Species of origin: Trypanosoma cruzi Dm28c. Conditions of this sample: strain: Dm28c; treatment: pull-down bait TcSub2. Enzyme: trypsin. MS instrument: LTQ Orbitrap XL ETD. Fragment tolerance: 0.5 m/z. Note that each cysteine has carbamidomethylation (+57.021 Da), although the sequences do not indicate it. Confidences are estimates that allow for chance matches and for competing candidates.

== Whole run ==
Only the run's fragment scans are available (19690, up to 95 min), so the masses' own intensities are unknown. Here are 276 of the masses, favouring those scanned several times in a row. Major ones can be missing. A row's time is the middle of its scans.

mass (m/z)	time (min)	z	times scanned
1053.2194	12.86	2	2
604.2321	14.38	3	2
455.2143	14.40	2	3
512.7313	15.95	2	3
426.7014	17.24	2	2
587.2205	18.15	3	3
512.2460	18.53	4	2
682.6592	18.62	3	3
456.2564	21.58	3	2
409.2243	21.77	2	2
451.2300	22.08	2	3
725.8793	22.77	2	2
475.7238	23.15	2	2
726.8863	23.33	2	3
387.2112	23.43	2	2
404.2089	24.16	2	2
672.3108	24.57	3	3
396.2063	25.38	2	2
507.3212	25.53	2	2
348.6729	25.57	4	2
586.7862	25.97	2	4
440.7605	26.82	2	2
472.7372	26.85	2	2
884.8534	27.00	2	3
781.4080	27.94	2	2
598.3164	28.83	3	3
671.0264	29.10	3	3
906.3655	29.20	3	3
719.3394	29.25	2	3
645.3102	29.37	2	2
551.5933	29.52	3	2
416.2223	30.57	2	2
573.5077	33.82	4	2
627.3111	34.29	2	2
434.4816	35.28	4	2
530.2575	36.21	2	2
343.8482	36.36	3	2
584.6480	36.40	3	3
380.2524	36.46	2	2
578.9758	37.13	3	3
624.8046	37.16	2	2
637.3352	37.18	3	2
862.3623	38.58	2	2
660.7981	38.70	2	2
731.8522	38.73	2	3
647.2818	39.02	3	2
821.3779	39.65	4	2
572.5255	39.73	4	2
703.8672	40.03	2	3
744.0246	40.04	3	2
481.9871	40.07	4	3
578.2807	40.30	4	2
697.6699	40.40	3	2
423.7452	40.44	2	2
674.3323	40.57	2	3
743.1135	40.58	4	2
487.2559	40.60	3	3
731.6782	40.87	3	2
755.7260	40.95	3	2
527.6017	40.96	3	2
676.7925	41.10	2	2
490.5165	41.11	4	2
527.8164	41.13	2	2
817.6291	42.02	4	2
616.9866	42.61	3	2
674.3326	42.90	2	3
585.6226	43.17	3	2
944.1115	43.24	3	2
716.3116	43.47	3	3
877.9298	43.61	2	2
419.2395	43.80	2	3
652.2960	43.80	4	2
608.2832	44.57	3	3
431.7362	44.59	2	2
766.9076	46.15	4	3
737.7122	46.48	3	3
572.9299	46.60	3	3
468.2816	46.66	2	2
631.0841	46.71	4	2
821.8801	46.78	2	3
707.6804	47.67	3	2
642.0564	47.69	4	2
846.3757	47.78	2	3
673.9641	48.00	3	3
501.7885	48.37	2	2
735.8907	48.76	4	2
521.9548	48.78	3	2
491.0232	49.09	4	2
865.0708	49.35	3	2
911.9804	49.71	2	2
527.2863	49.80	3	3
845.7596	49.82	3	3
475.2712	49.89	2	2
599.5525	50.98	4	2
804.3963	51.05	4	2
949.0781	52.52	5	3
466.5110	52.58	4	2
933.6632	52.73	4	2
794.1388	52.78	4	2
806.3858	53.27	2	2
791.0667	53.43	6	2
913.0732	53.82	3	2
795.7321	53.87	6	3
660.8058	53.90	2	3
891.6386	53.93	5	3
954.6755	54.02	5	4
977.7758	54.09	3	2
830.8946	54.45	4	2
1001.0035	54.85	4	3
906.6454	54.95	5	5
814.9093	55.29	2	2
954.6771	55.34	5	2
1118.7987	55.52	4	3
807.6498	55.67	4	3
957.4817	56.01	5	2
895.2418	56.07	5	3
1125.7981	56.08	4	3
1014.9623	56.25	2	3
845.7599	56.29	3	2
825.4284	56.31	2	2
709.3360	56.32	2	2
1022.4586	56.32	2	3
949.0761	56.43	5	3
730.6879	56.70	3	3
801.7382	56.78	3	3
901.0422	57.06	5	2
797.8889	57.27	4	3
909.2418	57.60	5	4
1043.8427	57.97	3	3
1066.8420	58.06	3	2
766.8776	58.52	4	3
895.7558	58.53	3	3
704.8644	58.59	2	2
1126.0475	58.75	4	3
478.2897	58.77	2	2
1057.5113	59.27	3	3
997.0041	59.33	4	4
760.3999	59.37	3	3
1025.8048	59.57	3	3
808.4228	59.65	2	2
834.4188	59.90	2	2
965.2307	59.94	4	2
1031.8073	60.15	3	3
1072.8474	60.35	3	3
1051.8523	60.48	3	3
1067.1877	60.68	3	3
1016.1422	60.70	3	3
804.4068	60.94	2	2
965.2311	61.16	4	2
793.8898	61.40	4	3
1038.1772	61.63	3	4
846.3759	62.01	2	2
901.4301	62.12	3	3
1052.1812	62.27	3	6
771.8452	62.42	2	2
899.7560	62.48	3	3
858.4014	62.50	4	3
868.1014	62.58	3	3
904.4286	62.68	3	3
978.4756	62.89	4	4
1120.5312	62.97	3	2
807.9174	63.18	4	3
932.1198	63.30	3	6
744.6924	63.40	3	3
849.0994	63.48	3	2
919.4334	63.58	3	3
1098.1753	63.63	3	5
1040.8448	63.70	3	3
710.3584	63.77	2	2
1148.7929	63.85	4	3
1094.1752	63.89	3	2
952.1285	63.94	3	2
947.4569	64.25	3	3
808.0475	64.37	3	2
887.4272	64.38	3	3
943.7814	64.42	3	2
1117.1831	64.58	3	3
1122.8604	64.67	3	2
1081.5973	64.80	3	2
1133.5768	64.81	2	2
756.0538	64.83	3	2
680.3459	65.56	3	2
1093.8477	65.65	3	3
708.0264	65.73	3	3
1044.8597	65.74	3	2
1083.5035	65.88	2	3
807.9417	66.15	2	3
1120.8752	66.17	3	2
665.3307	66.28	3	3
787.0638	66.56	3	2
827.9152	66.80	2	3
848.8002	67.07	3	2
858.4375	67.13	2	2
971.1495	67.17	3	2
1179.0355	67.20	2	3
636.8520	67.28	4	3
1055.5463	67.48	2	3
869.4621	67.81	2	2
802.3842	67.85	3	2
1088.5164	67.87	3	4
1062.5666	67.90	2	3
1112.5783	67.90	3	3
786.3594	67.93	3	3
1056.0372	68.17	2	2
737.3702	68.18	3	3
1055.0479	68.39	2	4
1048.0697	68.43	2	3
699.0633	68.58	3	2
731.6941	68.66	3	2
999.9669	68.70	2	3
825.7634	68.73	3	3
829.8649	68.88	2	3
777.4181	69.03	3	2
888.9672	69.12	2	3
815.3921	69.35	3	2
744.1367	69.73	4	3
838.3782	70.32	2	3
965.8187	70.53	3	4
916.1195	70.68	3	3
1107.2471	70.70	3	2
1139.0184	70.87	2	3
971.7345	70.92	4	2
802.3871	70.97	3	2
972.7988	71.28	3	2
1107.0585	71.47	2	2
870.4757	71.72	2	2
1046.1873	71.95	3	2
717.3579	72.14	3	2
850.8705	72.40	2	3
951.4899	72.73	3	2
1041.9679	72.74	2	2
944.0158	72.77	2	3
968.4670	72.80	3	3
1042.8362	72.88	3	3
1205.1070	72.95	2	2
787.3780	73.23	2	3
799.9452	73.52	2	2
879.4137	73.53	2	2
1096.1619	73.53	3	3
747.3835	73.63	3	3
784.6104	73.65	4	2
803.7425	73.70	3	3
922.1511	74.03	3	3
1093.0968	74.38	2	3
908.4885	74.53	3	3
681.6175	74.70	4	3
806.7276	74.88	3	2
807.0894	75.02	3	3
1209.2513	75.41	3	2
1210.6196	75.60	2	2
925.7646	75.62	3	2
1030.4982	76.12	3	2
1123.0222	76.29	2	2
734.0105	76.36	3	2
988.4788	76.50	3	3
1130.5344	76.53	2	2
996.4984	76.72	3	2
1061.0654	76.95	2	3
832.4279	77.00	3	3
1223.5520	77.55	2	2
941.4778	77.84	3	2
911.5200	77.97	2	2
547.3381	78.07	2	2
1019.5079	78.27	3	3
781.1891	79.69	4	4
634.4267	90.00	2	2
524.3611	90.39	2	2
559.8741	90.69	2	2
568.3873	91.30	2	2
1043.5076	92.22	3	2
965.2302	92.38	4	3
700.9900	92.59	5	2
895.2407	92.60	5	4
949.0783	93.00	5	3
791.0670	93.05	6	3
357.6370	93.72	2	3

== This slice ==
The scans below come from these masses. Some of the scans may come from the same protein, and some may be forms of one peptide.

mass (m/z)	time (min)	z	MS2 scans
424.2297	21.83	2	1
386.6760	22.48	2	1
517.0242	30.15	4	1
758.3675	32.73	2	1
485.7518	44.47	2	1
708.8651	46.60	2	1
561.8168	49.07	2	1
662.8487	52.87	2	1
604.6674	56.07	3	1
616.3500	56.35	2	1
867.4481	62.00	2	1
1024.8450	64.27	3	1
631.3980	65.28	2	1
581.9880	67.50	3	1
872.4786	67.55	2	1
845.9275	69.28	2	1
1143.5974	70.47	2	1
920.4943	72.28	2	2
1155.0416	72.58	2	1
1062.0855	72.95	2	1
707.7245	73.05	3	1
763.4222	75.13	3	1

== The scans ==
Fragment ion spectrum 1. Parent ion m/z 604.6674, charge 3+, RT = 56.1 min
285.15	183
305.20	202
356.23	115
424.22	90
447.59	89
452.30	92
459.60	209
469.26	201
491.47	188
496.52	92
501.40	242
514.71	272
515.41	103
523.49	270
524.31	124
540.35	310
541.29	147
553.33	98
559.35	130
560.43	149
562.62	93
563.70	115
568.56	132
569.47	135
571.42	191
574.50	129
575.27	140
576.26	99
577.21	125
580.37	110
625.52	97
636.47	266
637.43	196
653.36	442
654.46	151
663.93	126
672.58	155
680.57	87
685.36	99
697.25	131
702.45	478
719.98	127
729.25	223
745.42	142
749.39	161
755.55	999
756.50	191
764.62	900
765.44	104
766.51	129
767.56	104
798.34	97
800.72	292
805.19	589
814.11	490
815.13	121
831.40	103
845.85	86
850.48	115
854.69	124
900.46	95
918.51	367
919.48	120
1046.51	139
Ion assignments: y3 at 305.20; y5 at 501.40; y7 at 702.45; y8 at 831.40; y9 at 918.51; y10 at 1046.51; y11 2+ at 580.37; y13 2+ at 672.58; y15 2+ at 764.62; y16 2+ at 814.11; b3 at 285.15; b4 at 356.23; b5 at 469.26; b6 at 540.35; b7 at 653.36; b8 at 766.51; b10 2+ at 491.47; y7-NH3 at 685.36; y15-H2O 2+ at 755.55; y16-H2O 2+ at 805.19; b5-NH3 at 452.30; b6 13C at 541.29; b7 13C at 654.46; y9 13C at 919.48
Top candidate: NAVALAILQSENSPVSAK
Match probability: 99%
Protein: H/ACA ribonucleoprotein complex subunit 2 (ECC02_004702, A0A7J6Y7V0)

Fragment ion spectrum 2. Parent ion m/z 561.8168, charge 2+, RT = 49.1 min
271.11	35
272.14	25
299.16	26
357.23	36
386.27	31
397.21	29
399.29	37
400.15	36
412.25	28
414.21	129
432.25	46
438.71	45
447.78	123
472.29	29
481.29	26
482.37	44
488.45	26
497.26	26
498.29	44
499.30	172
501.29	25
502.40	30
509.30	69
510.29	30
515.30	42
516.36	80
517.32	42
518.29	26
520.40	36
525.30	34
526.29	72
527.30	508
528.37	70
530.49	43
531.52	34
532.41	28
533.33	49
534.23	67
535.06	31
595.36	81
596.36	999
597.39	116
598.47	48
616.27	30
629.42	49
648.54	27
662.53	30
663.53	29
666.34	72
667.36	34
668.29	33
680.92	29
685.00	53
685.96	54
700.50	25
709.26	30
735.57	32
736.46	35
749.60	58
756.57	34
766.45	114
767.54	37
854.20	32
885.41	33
Ion assignments: y2 at 272.14; y4 at 499.30; y5 at 596.36; y7 at 766.45; y8 2+ at 447.78; b3 at 357.23; b4 at 414.21; b5 at 527.30; y4-H2O at 481.29; b4-NH3 at 397.21; b5-H2O at 509.30; b5 13C at 528.37; y5 13C at 597.39; y7 13C at 767.54
Top candidate: DIQGIPINPR
Match probability: 99%
Protein: Vacuolar proton pump subunit B (Tc00.1047053511209.10, Q4CXR7)

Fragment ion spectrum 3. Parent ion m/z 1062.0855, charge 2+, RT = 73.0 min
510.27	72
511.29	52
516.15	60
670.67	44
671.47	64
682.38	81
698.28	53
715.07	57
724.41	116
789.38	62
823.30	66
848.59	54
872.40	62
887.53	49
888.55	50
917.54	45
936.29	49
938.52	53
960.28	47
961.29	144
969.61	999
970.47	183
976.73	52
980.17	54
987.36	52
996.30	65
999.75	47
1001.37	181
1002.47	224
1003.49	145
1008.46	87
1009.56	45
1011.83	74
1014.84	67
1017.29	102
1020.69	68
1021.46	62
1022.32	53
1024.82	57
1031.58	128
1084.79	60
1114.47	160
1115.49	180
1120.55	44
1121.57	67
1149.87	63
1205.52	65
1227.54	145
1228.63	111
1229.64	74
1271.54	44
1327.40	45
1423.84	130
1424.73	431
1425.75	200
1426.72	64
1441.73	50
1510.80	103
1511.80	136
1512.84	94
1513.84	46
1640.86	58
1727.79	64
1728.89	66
Ion assignments: y4 at 510.27; y6 at 724.41; y7 at 887.53; y8 at 1002.47; y9 at 1115.49; y10 at 1228.63; y12 at 1424.73; y13 at 1511.80; y14 at 1640.86; y15 at 1727.79; y17 2+ at 969.61; b7 at 698.28; b11 at 1120.55; y18-H2O 2+ at 1017.29; y8 13C at 1003.49; y10 13C at 1229.64; y12 13C at 1425.75; y13 13C at 1512.84; y15 13C at 1728.89
Top candidate: ALPISESPVLLN[Deamidated]YTLSTFR picked at isotope +1
Match probability: 75%
Alternative assignments: ALPISESPVLLNYTLSTFR picked at isotope +2 (10%)
A deamidated peptide is hard to tell from a heavier isotope of the unmodified one.
Protein: AB hydrolase-1 domain-containing protein (TCDM_02453, V5BLS2)

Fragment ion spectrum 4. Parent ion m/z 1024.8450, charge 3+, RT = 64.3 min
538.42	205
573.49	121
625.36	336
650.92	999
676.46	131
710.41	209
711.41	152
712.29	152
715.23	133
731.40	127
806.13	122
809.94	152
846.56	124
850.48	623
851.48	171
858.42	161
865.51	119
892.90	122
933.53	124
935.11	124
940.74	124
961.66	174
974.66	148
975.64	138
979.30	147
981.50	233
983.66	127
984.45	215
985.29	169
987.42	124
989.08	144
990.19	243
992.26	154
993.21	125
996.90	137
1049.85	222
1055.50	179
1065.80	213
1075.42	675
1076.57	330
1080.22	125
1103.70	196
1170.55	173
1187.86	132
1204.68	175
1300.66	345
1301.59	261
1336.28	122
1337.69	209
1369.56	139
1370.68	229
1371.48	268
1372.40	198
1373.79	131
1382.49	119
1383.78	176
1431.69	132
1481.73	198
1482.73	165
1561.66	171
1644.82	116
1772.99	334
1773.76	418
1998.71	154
Ion assignments: y5 at 625.36; y7 at 850.48; y9 at 1075.42; y9 2+ at 538.42; y11 at 1300.66; y11 2+ at 650.92; y12 2+ at 715.23; y15 2+ at 935.11; y17 2+ at 1049.85; y19 2+ at 1187.86; y22 2+ at 1382.49; b7 at 846.56; b10 at 1204.68; b12 at 1481.73; b13 at 1644.82; b14 at 1772.99; y7 13C at 851.48; y11 13C at 1301.59; b12 13C at 1482.73
Top candidate: IVPEIFFETQNYYQPQPQPQPQPQR
Match probability: 99%
Protein: Uncharacterized protein (TCDM_09656, V5B9G7)

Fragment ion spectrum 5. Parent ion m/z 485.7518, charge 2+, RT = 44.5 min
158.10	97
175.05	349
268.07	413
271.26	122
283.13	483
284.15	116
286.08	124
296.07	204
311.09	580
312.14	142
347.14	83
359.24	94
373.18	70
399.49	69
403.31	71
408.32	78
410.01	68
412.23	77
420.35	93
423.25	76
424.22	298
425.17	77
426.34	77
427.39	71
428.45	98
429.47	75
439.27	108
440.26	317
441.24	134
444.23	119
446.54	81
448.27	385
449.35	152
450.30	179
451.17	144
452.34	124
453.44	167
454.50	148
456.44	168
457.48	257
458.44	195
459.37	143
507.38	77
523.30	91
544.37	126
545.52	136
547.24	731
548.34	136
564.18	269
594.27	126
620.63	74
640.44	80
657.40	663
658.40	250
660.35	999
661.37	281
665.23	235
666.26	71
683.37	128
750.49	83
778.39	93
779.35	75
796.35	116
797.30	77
Ion assignments: y1 at 175.05; y3 at 347.14; y4 at 448.27; y5 at 547.24; y6 at 660.35; y7 2+ at 412.23; b2 at 311.09; b3 at 424.22; b4 at 523.30; b7 at 796.35; y1-NH3 at 158.10; y7-H2O 2+ at 403.31; b7-H2O at 778.39; a2 at 283.13; b3 13C at 425.17; y4 13C at 449.35; y5 13C at 548.34; y6 13C at 661.37; b7 13C at 797.30
Top candidate: FYIVTDGR
Match probability: 98%
Protein: NAD(P)-dependent steroid dehydrogenase protein (TCDM_09280, V5BEU6)

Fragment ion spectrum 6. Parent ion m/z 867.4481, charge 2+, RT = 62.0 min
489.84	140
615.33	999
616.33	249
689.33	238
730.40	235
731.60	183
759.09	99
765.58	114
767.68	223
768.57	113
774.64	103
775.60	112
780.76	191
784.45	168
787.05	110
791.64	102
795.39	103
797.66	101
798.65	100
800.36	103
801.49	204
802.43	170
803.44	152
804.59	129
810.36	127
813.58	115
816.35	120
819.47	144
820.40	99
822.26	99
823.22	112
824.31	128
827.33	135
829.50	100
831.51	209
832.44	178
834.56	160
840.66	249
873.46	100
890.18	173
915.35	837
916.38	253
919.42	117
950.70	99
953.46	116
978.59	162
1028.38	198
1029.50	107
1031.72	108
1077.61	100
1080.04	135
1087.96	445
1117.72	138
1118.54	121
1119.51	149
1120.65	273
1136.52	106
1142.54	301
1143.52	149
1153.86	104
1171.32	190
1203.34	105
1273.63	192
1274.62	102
Ion assignments: y5 at 615.33; y6 at 730.40; y8 at 915.35; y9 at 1028.38; y10 at 1142.54; y11 at 1273.63; b7 at 819.47; b10 at 1119.51; b6-NH3 at 689.33; b7-H2O at 801.49; b8-NH3 at 873.46; y5 13C at 616.33; y8 13C at 916.38; y9 13C at 1029.50; y10 13C at 1143.52; y11 13C at 1274.62
Top candidate: TVLFMNLANDPTIER
Match probability: 99%
Protein: Vacuolar proton pump subunit B (Tc00.1047053511209.10, Q4CXR7)

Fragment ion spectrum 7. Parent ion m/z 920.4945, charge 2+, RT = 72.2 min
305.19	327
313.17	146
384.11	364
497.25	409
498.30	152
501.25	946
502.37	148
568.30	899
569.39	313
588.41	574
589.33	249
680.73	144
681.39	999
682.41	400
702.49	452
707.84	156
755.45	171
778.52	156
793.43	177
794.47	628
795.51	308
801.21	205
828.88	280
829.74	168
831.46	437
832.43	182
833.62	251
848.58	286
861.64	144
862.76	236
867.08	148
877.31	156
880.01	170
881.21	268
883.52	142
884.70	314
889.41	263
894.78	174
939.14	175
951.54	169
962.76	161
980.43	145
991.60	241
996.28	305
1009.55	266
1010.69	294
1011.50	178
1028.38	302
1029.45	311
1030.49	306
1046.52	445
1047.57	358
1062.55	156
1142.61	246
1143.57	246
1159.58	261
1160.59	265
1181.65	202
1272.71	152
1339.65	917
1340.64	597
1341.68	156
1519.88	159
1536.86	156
Against scan 1, the neutral mass is about 27.99 Da heavier. The peaks in common include that scan's y3, y5, y7, y8 and y10. Moved by the same mass: scan 1's b3 to 313.17, b4 to 384.11, b5 to 497.25, b6 to 568.30, b7 to 681.39.
Ion assignments: y3 at 305.19; y5 at 501.25; y6 at 588.41; y7 at 702.49; y8 at 831.46; y10 at 1046.52; y11 at 1159.58; y12 at 1272.71; b3 at 313.17; b4 at 384.11; b5 at 497.25; b6 at 568.30; b7 at 681.39; b8 at 794.47; b10 at 1009.55; b13 at 1339.65; y11-NH3 at 1142.61; y15-H2O 2+ at 755.45; b10-H2O at 991.60; b5 13C at 498.30; y5 13C at 502.37; b6 13C at 569.39; y6 13C at 589.33; b7 13C at 682.41; b8 13C at 795.51; y8 13C at 832.43; y10 13C at 1047.57; b13 13C at 1340.64
Top candidate: [Formyl]-NAVALAILQSENSPVSAK
Match probability: 90%
Protein: H/ACA ribonucleoprotein complex subunit 2 (ECC02_004702, A0A7J6Y7V0)

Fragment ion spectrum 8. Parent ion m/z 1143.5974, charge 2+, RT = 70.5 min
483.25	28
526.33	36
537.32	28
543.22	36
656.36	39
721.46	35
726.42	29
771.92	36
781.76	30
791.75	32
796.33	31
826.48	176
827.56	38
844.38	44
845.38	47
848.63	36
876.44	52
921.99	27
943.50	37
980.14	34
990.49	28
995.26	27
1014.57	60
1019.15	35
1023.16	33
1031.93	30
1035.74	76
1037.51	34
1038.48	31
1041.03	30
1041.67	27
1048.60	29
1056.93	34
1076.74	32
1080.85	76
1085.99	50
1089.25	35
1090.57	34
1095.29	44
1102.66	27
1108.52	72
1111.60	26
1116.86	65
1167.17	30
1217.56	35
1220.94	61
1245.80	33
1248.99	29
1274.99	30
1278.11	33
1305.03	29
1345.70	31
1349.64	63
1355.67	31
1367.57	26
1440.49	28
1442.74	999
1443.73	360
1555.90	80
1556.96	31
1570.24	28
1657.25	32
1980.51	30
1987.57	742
Ion assignments: y8 at 876.44; y10 at 1102.66; y12 at 1345.70; y13 at 1442.74; y14 at 1555.90; y18 2+ at 1023.16; b8 at 844.38; b5-H2O at 483.25; b8-H2O at 826.48; y13 13C at 1443.73; y14 13C at 1556.96
Top candidate: AVAQMETIPENLITDSILAEK
Match probability: 90%
Protein: TPR-repeat protein (TCDM_04700, V5BKG1)

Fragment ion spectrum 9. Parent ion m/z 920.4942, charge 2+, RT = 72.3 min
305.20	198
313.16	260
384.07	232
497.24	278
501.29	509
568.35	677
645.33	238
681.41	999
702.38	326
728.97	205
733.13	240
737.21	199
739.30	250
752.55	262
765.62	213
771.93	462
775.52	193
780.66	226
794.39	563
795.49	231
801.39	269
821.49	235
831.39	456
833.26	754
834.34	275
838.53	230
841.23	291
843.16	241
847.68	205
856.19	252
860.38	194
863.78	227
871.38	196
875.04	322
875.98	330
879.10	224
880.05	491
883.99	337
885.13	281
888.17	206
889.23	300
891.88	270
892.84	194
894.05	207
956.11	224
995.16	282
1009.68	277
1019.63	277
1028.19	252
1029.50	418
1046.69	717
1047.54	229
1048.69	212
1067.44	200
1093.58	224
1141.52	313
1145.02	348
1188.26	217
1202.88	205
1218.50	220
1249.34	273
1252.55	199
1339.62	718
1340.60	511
The same precursor as scan 7 and at about the same time. The peaks in common include that scan's b8, b10, b13, y3, y5, y7, y8 and y10.
Ion assignments: y3 at 305.20; y5 at 501.29; y7 at 702.38; y8 at 831.39; y10 at 1046.69; y14 2+ at 728.97; b3 at 313.16; b4 at 384.07; b5 at 497.24; b6 at 568.35; b7 at 681.41; b8 at 794.39; b10 at 1009.68; b12 at 1252.55; b13 at 1339.62; y10-NH3 at 1029.50; b8 13C at 795.49; y10 13C at 1047.54; b13 13C at 1340.60
Top candidate: [Formyl]-NAVALAILQSENSPVSAK
Match probability: 90%
Protein: H/ACA ribonucleoprotein complex subunit 2 (ECC02_004702, A0A7J6Y7V0)

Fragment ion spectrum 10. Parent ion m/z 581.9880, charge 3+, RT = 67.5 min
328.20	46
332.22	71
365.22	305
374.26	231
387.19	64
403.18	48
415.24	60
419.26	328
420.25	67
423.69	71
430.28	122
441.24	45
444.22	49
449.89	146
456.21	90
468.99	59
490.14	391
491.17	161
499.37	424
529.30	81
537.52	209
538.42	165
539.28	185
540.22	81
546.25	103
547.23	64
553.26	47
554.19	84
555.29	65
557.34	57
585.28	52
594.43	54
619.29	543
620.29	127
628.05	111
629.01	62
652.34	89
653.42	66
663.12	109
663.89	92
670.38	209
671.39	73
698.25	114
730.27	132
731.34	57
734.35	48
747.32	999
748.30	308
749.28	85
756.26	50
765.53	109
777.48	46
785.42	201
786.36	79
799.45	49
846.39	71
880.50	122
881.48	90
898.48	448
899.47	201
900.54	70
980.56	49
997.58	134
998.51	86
Ion assignments: y3 at 332.22; y4 at 419.26; y5 at 490.14; y6 at 619.29; y7 at 747.32; y7 2+ at 374.26; y8 at 846.39; y8 2+ at 423.69; y11 2+ at 594.43; y14 2+ at 765.53; b4 at 444.22; b5 at 557.34; b6 at 670.38; b7 at 785.42; b8 at 898.48; b8 2+ at 449.89; b9 at 997.58; b9 2+ at 499.37; b11 2+ at 628.05; b15 2+ at 799.45; y7-NH3 at 730.27; b5-H2O at 539.28; b6-H2O at 652.34; b8-H2O at 880.50; b9-NH3 at 980.56; y4 13C at 420.25; y5 13C at 491.17; b5-H2O 13C at 540.22; y6 13C at 620.29; b6 13C at 671.39; y7-NH3 13C at 731.34; y7 13C at 748.30; b7 13C at 786.36; b8 13C at 899.47; b9 13C at 998.51
Top candidate: LTQTILDLVQEASNAK
Match probability: 99%
Protein: H/ACA ribonucleoprotein complex subunit 2 (ECC02_004702, A0A7J6Y7V0)

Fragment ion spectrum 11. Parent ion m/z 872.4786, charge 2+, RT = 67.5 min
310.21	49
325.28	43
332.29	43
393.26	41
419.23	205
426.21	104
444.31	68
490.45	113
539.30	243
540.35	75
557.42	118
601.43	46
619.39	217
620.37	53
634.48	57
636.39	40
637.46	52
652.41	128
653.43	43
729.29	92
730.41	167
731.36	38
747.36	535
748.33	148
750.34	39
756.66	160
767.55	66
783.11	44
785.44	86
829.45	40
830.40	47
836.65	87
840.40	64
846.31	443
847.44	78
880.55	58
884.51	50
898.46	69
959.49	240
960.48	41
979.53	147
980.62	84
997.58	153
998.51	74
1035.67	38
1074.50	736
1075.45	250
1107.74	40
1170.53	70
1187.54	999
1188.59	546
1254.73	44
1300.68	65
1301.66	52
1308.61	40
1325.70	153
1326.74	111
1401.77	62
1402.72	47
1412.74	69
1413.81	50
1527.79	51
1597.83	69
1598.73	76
Same neutral mass as scan 10, in a different charge state and at about the same time. The peaks in common include that scan's b8, b9, y3, y4, y5, y6, y7 and y8.
Ion assignments: y3 at 332.29; y4 at 419.23; y5 at 490.45; y6 at 619.39; y7 at 747.36; y8 at 846.31; y9 at 959.49; y10 at 1074.50; y11 at 1187.54; y12 at 1300.68; y13 at 1401.77; b4 at 444.31; b5 at 557.42; b7 at 785.44; b8 at 898.46; b9 at 997.58; b11 at 1254.73; b12 at 1325.70; b13 at 1412.74; b15 at 1597.83; y6-H2O at 601.43; y7-H2O at 729.29; y7-NH3 at 730.41; y8-NH3 at 829.45; y11-NH3 at 1170.53; y14-H2O 2+ at 756.66; b3-H2O at 325.28; b4-H2O at 426.21; b5-H2O at 539.30; b6-H2O at 652.41; b7-H2O at 767.55; b8-H2O at 880.55; b9-H2O at 979.53; b10-H2O at 1107.74; b12-NH3 at 1308.61; y6 13C at 620.37; y7-NH3 13C at 731.36; y7 13C at 748.33; y8 13C at 847.44; y9 13C at 960.48; b9-H2O 13C at 980.62; b9 13C at 998.51; y10 13C at 1075.45; y11 13C at 1188.59; y12 13C at 1301.66; b12 13C at 1326.74; y13 13C at 1402.72; b13 13C at 1413.81; b15 13C at 1598.73
Top candidate: LTQTILDLVQEASNAK
Match probability: 99%
Protein: H/ACA ribonucleoprotein complex subunit 2 (ECC02_004702, A0A7J6Y7V0)

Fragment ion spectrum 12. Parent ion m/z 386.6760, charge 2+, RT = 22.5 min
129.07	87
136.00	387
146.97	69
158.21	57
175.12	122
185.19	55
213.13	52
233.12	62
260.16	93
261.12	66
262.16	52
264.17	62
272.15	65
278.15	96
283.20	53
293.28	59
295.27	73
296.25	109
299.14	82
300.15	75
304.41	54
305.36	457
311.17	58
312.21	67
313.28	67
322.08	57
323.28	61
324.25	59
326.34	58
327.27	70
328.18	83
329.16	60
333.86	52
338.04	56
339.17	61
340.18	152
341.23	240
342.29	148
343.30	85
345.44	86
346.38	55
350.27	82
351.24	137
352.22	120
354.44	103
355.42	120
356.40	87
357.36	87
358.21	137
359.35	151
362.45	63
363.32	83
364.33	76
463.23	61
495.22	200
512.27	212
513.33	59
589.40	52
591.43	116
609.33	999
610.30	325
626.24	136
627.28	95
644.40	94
Ion assignments: none made
Top candidate: none found

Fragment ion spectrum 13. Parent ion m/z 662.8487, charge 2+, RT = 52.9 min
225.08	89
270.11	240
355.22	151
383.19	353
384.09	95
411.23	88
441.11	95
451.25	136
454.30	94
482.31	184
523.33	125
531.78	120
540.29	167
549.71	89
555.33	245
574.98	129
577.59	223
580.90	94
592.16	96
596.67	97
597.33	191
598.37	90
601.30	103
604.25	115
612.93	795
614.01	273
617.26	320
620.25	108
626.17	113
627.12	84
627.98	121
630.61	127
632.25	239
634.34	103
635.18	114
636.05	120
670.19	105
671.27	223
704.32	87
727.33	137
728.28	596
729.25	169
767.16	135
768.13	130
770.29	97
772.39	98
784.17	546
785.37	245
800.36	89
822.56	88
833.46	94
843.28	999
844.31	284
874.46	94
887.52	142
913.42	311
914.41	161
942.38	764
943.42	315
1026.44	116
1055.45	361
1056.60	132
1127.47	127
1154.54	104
Ion assignments: y3 at 451.25; y5 at 671.27; y6 at 728.28; y7 at 843.28; y8 at 942.38; y9 at 1055.45; y10 at 1154.54; b3 at 270.11; b4 at 383.19; b5 at 482.31; b6 at 597.33; b9 at 874.46; a4 at 355.22; a5 at 454.30; b4 13C at 384.09; b6 13C at 598.37; y6 13C at 729.25; y7 13C at 844.31; y8 13C at 943.42; y9 13C at 1056.60
Top candidate: VAVIVDGGYFER
Match probability: 99%
Protein: CCHC-type domain-containing protein (TCDM_07576, V5DA56)

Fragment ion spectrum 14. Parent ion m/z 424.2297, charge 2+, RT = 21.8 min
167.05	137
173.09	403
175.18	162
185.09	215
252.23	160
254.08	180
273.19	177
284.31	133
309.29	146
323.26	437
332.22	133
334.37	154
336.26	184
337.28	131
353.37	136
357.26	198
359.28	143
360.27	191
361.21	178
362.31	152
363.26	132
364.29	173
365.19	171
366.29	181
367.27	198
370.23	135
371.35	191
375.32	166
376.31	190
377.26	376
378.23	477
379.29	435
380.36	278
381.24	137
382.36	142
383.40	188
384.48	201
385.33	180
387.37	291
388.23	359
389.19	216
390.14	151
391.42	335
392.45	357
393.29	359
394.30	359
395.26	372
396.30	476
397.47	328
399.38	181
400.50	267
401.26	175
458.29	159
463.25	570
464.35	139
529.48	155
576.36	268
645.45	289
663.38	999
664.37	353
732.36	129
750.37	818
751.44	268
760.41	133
Ion assignments: y5 at 576.36; y6 at 663.38; y7 at 760.41; b2 at 185.09; b4 at 371.35; b5 at 458.29; b2-H2O at 167.05; b3-H2O at 254.08; y6 13C at 664.37
Top candidate: SPSVSKDK
Match probability: 60%
Protein: Uncharacterized protein (TCDM_00928, V5BVD3), if the peptide is right

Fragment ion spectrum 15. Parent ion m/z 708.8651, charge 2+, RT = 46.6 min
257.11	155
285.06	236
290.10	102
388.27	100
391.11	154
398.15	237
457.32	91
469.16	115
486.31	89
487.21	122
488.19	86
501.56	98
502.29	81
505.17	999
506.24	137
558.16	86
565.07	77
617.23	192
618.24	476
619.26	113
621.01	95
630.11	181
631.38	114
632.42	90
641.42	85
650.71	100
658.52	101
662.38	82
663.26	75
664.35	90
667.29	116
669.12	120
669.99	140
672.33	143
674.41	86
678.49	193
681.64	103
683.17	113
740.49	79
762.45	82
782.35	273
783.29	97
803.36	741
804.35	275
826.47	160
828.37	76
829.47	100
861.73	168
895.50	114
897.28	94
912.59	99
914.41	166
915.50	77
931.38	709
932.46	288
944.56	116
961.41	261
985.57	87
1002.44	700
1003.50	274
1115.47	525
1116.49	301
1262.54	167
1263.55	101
Ion assignments: none made
Top candidate: no confident match

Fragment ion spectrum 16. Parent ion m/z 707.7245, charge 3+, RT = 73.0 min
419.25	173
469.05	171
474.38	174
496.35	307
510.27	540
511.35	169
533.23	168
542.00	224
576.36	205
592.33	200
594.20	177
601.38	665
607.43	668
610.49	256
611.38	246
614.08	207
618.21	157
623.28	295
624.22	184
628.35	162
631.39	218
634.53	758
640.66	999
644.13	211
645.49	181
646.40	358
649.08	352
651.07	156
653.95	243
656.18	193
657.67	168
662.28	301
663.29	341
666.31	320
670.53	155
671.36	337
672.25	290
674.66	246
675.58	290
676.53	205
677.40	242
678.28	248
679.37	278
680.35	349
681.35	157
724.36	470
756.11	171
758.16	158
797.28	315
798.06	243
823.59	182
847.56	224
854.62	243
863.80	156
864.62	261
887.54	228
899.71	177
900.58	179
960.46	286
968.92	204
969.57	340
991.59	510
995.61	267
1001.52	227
Ion assignments: y4 at 510.27; y5 at 623.28; y6 at 724.36; y7 at 887.54; y8 at 1001.52; y13 2+ at 756.11; y17 2+ at 968.92; b17 2+ at 900.58; b7-H2O at 680.35; y4 13C at 511.35; b7-H2O 13C at 681.35
Top candidate: ALPISESPVLLNYTLSTFR
Match probability: 99%
Protein: AB hydrolase-1 domain-containing protein (TCDM_02453, V5BLS2)

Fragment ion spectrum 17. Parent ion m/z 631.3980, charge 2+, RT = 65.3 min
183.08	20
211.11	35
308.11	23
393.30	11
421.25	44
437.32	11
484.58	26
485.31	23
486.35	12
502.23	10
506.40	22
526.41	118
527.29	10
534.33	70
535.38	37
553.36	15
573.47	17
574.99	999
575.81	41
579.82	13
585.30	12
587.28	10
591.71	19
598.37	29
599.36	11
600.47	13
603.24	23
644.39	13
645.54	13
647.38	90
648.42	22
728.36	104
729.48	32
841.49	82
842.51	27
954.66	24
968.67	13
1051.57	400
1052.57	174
Ion assignments: y6 at 728.36; y7 at 841.49; y8 at 954.66; y9 at 1051.57; y9 2+ at 526.41; y10 2+ at 574.99; b2 at 211.11; b3 at 308.11; b4 at 421.25; b5 at 534.33; b6 at 647.38; y5-NH3 at 598.37; a2 at 183.08; a5 at 506.40; y5-NH3 13C at 599.36; b6 13C at 648.42; y6 13C at 729.48; y7 13C at 842.51; y9 13C at 1052.57
Top candidate: IPPILLPLTER
Match probability: 95%
Protein: Mitochondrial DNA primase (TCDM_08953, V5D725)

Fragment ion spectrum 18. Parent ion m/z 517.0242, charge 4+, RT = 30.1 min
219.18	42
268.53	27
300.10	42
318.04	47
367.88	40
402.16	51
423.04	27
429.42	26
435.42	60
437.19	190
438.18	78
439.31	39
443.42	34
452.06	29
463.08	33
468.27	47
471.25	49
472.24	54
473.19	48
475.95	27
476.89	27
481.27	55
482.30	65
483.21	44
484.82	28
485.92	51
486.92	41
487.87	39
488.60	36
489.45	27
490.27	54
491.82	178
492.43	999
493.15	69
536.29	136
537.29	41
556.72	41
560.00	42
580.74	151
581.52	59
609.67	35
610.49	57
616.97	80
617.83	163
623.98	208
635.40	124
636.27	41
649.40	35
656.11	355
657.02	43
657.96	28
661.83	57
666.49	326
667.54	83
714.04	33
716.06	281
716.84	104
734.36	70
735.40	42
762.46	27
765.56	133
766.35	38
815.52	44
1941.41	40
Ion assignments: none made
Top candidate: no peptide assigned

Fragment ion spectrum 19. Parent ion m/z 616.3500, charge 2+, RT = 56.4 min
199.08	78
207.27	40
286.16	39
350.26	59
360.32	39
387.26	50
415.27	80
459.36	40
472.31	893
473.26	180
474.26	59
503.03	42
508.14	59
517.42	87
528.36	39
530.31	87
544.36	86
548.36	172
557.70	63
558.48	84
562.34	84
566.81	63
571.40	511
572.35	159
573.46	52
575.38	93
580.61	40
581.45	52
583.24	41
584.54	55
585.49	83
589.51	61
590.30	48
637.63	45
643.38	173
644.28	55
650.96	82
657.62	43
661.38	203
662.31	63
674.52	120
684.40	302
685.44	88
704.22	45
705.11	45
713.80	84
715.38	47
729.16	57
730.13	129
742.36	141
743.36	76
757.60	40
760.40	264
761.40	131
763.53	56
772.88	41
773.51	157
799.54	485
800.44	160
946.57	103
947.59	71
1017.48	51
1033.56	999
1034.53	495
Ion assignments: y4 at 472.31; y5 at 571.40; y6 at 684.40; y7 at 799.54; y8 at 946.57; y9 at 1033.56; y9 2+ at 517.42; y10 2+ at 566.81; b2 at 199.08; b3 at 286.16; b5 at 548.36; b6 at 661.38; b7 at 760.40; b4-H2O at 415.27; b5-H2O at 530.31; b6-H2O at 643.38; b7-H2O at 742.36; y4 13C at 473.26; y5 13C at 572.35; b6-H2O 13C at 644.28; b6 13C at 662.31; y6 13C at 685.44; b7-H2O 13C at 743.36; b7 13C at 761.40; y7 13C at 800.44; y8 13C at 947.59; y9 13C at 1034.53
Top candidate: VVSFDIVPVEK
Match probability: 99%
Protein: NAD(P)-dependent steroid dehydrogenase protein (TCDM_09280, V5BEU6)

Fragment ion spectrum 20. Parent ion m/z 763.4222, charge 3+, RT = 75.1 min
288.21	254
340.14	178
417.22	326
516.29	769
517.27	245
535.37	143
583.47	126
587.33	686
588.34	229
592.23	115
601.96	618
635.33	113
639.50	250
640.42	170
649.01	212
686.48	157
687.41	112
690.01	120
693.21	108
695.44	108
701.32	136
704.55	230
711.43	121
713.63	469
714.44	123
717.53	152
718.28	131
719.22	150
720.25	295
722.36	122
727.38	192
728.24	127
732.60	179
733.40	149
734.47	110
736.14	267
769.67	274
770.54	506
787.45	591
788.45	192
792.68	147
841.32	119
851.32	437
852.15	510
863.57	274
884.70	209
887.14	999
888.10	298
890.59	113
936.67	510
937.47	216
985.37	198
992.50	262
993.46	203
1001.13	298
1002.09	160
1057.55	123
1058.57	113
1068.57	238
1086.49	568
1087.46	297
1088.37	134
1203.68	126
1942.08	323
Ion assignments: y2 at 288.21; y3 at 417.22; y4 at 516.29; y5 at 587.33; y7 at 863.57; y8 at 992.50; y10 2+ at 601.96; b6 at 686.48; b7 at 787.45; b9 at 985.37; b10 at 1086.49; b11 2+ at 592.23; b12 2+ at 649.01; b13 2+ at 713.63; b15 2+ at 851.32; b16 2+ at 887.14; b17 2+ at 936.67; b18 2+ at 1001.13; b19 2+ at 1057.55; b10-H2O at 1068.57; b11-H2O 2+ at 583.47; b13-H2O 2+ at 704.55; y4 13C at 517.27; y5 13C at 588.34; b7 13C at 788.45; y8 13C at 993.46; b10 13C at 1087.46
Top candidate: LPLSQFTPTTPLELYAVELR
Match probability: 99%
Protein: AB hydrolase-1 domain-containing protein (TCDM_02453, V5BLS2)

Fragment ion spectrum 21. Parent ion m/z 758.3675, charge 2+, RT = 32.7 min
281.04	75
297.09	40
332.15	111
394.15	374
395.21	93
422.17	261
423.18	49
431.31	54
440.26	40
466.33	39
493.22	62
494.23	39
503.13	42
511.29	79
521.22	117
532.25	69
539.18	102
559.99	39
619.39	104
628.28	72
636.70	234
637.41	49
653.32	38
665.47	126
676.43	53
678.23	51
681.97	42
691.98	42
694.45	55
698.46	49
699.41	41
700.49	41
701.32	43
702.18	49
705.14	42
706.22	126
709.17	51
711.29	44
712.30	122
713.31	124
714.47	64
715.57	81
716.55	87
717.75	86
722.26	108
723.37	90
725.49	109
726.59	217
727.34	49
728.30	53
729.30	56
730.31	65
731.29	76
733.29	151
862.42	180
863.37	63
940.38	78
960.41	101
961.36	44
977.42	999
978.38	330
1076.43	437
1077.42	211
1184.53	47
Ion assignments: y3 at 332.15; y4 at 431.31; y5 at 532.25; y6 at 619.39; y7 at 733.29; y8 at 862.42; y9 at 977.42; y10 at 1076.43; y12 2+ at 636.70; y13 2+ at 665.47; b5 at 440.26; b6 at 539.18; b12 at 1184.53; y9-NH3 at 960.41; b5-H2O at 422.17; b6-H2O at 521.22; a6 at 511.29; b5-H2O 13C at 423.18; y8 13C at 863.37; y9-NH3 13C at 961.36; y9 13C at 978.38; y10 13C at 1077.42
Top candidate: EGGPVVDENSTVGQK
Match probability: 99%
Protein: ODAD1 central coiled coil region domain-containing protein (TCDM_08833, V5BBE7)

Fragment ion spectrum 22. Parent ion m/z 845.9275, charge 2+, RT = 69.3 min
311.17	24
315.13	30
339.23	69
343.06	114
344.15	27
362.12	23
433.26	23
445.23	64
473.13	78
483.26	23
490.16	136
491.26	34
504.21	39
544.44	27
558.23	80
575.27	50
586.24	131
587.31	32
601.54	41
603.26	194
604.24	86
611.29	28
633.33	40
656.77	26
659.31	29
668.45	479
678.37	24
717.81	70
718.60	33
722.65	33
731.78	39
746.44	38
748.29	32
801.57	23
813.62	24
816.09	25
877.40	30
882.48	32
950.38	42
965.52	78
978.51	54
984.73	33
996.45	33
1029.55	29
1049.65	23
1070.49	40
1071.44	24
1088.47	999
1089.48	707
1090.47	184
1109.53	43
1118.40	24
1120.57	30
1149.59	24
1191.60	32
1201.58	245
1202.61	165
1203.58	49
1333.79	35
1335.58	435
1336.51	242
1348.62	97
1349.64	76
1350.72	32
Ion assignments: y4 at 362.12; y5 at 433.26; y6 at 504.21; y7 at 633.33; y8 at 746.44; y9 at 877.40; y11 at 1088.47; y12 at 1201.58; y13 at 1348.62; b3 at 343.06; b4 at 490.16; b5 at 603.26; y11-H2O at 1070.49; b4-NH3 at 473.13; b5-NH3 at 586.24; a3 at 315.13; a5 at 575.27; b4 13C at 491.26; b5-NH3 13C at 587.31; b5 13C at 604.24; y11 13C at 1089.48; y12 13C at 1202.61; y13 13C at 1349.64
Top candidate: DNLFLPNMLEAAGTGK
Match probability: 99%
Protein: NAD(P)-dependent steroid dehydrogenase protein (TCDM_09280, V5BEU6)

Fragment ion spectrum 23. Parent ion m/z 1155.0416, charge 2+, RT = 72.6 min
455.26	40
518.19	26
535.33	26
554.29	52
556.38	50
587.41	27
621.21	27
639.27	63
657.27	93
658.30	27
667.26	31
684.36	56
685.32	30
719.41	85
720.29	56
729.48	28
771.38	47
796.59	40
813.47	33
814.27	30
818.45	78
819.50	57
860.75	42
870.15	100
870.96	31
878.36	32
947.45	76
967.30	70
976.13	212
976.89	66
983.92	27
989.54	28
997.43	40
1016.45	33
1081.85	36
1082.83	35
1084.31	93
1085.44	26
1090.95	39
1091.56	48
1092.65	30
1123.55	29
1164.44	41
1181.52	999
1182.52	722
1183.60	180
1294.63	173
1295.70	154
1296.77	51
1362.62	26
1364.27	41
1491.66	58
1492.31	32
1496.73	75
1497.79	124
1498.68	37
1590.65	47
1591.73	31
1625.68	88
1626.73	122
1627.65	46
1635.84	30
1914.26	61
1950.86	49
Ion assignments: y4 at 556.38; y5 at 719.41; y6 at 818.45; y7 at 947.45; y9 at 1181.52; y10 at 1294.63; y12 at 1496.73; y13 at 1625.68; y14 2+ at 870.15; y16 at 1950.86; y16 2+ at 976.13; b6 at 684.36; b12 at 1362.62; b13 at 1491.66; b14 at 1590.65; b5-NH3 at 554.29; b6-NH3 at 667.26; b9-H2O at 997.43; b6 13C at 685.32; y9 13C at 1182.52; y10 13C at 1295.70; b14 13C at 1591.73
Top candidate: [Acetyl]-TTNPDIESDIPHEVYSFFR
Match probability: 99%
Protein: Eukaryotic translation initiation factor 3 subunit L (TCDM_01223, V5BV76)

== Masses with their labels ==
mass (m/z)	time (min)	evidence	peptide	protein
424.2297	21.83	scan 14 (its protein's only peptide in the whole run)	SPSVSKDK (uncertain)	Uncharacterized protein (V5BVD3), if the peptide is right (rests on one peptide)
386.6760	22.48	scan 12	unknown	-
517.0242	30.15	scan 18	unknown	-
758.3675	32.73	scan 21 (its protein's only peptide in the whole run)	EGGPVVDENSTVGQK	ODAD1 central coiled coil region domain-containing protein (V5BBE7) (rests on one peptide)
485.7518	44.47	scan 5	FYIVTDGR	NAD(P)-dependent steroid dehydrogenase protein (V5BEU6)
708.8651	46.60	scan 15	unknown	-
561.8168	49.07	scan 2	DIQGIPINPR	Vacuolar proton pump subunit B (Q4CXR7)
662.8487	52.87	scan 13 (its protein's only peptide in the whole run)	VAVIVDGGYFER	CCHC-type domain-containing protein (V5DA56) (rests on one peptide)
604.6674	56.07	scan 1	NAVALAILQSENSPVSAK	H/ACA ribonucleoprotein complex subunit 2 (A0A7J6Y7V0)
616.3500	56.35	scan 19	VVSFDIVPVEK	NAD(P)-dependent steroid dehydrogenase protein (V5BEU6)
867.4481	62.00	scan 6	TVLFMNLANDPTIER	Vacuolar proton pump subunit B (Q4CXR7)
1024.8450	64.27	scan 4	IVPEIFFETQNYYQPQPQPQPQPQR	Uncharacterized protein (V5B9G7)
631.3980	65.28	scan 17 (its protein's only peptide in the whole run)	IPPILLPLTER	Mitochondrial DNA primase (V5D725) (rests on one peptide)
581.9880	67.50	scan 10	LTQTILDLVQEASNAK	H/ACA ribonucleoprotein complex subunit 2 (A0A7J6Y7V0)
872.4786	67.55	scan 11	LTQTILDLVQEASNAK	H/ACA ribonucleoprotein complex subunit 2 (A0A7J6Y7V0)
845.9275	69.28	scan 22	DNLFLPNMLEAAGTGK	NAD(P)-dependent steroid dehydrogenase protein (V5BEU6)
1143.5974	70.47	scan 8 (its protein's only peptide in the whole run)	AVAQMETIPENLITDSILAEK	TPR-repeat protein (V5BKG1) (rests on one peptide)
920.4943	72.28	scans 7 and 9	[Formyl]-NAVALAILQSENSPVSAK	H/ACA ribonucleoprotein complex subunit 2 (A0A7J6Y7V0)
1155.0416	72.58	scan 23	[Acetyl]-TTNPDIESDIPHEVYSFFR	Eukaryotic translation initiation factor 3 subunit L (V5BV76)
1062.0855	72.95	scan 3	ALPISESPVLLN[Deamidated]YTLSTFR picked at isotope +1 (uncertain)	AB hydrolase-1 domain-containing protein (V5BLS2)
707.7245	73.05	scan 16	ALPISESPVLLNYTLSTFR	AB hydrolase-1 domain-containing protein (V5BLS2)
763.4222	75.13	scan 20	LPLSQFTPTTPLELYAVELR	AB hydrolase-1 domain-containing protein (V5BLS2)

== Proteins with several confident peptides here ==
- Scans 1, 7, 9, 10 and 11: 2 peptides of H/ACA ribonucleoprotein complex subunit 2 (ECC02_004702, A0A7J6Y7V0). These scans cover residues 120-135 and 200-217 of its 229 residues.
- Scans 2 and 6: 2 peptides of Vacuolar proton pump subunit B (Tc00.1047053511209.10, Q4CXR7). These scans cover residues 142-151 and 242-256 of its 496 residues.
- Scans 3, 16 and 20: 2 peptides of AB hydrolase-1 domain-containing protein (TCDM_02453, V5BLS2). These scans cover residues 16-34 and 69-88 of its 318 residues.
- Scans 5, 19 and 22: 3 peptides of NAD(P)-dependent steroid dehydrogenase protein (TCDM_09280, V5BEU6). These scans cover residues 54-64, 210-225 and 265-272 of its 406 residues.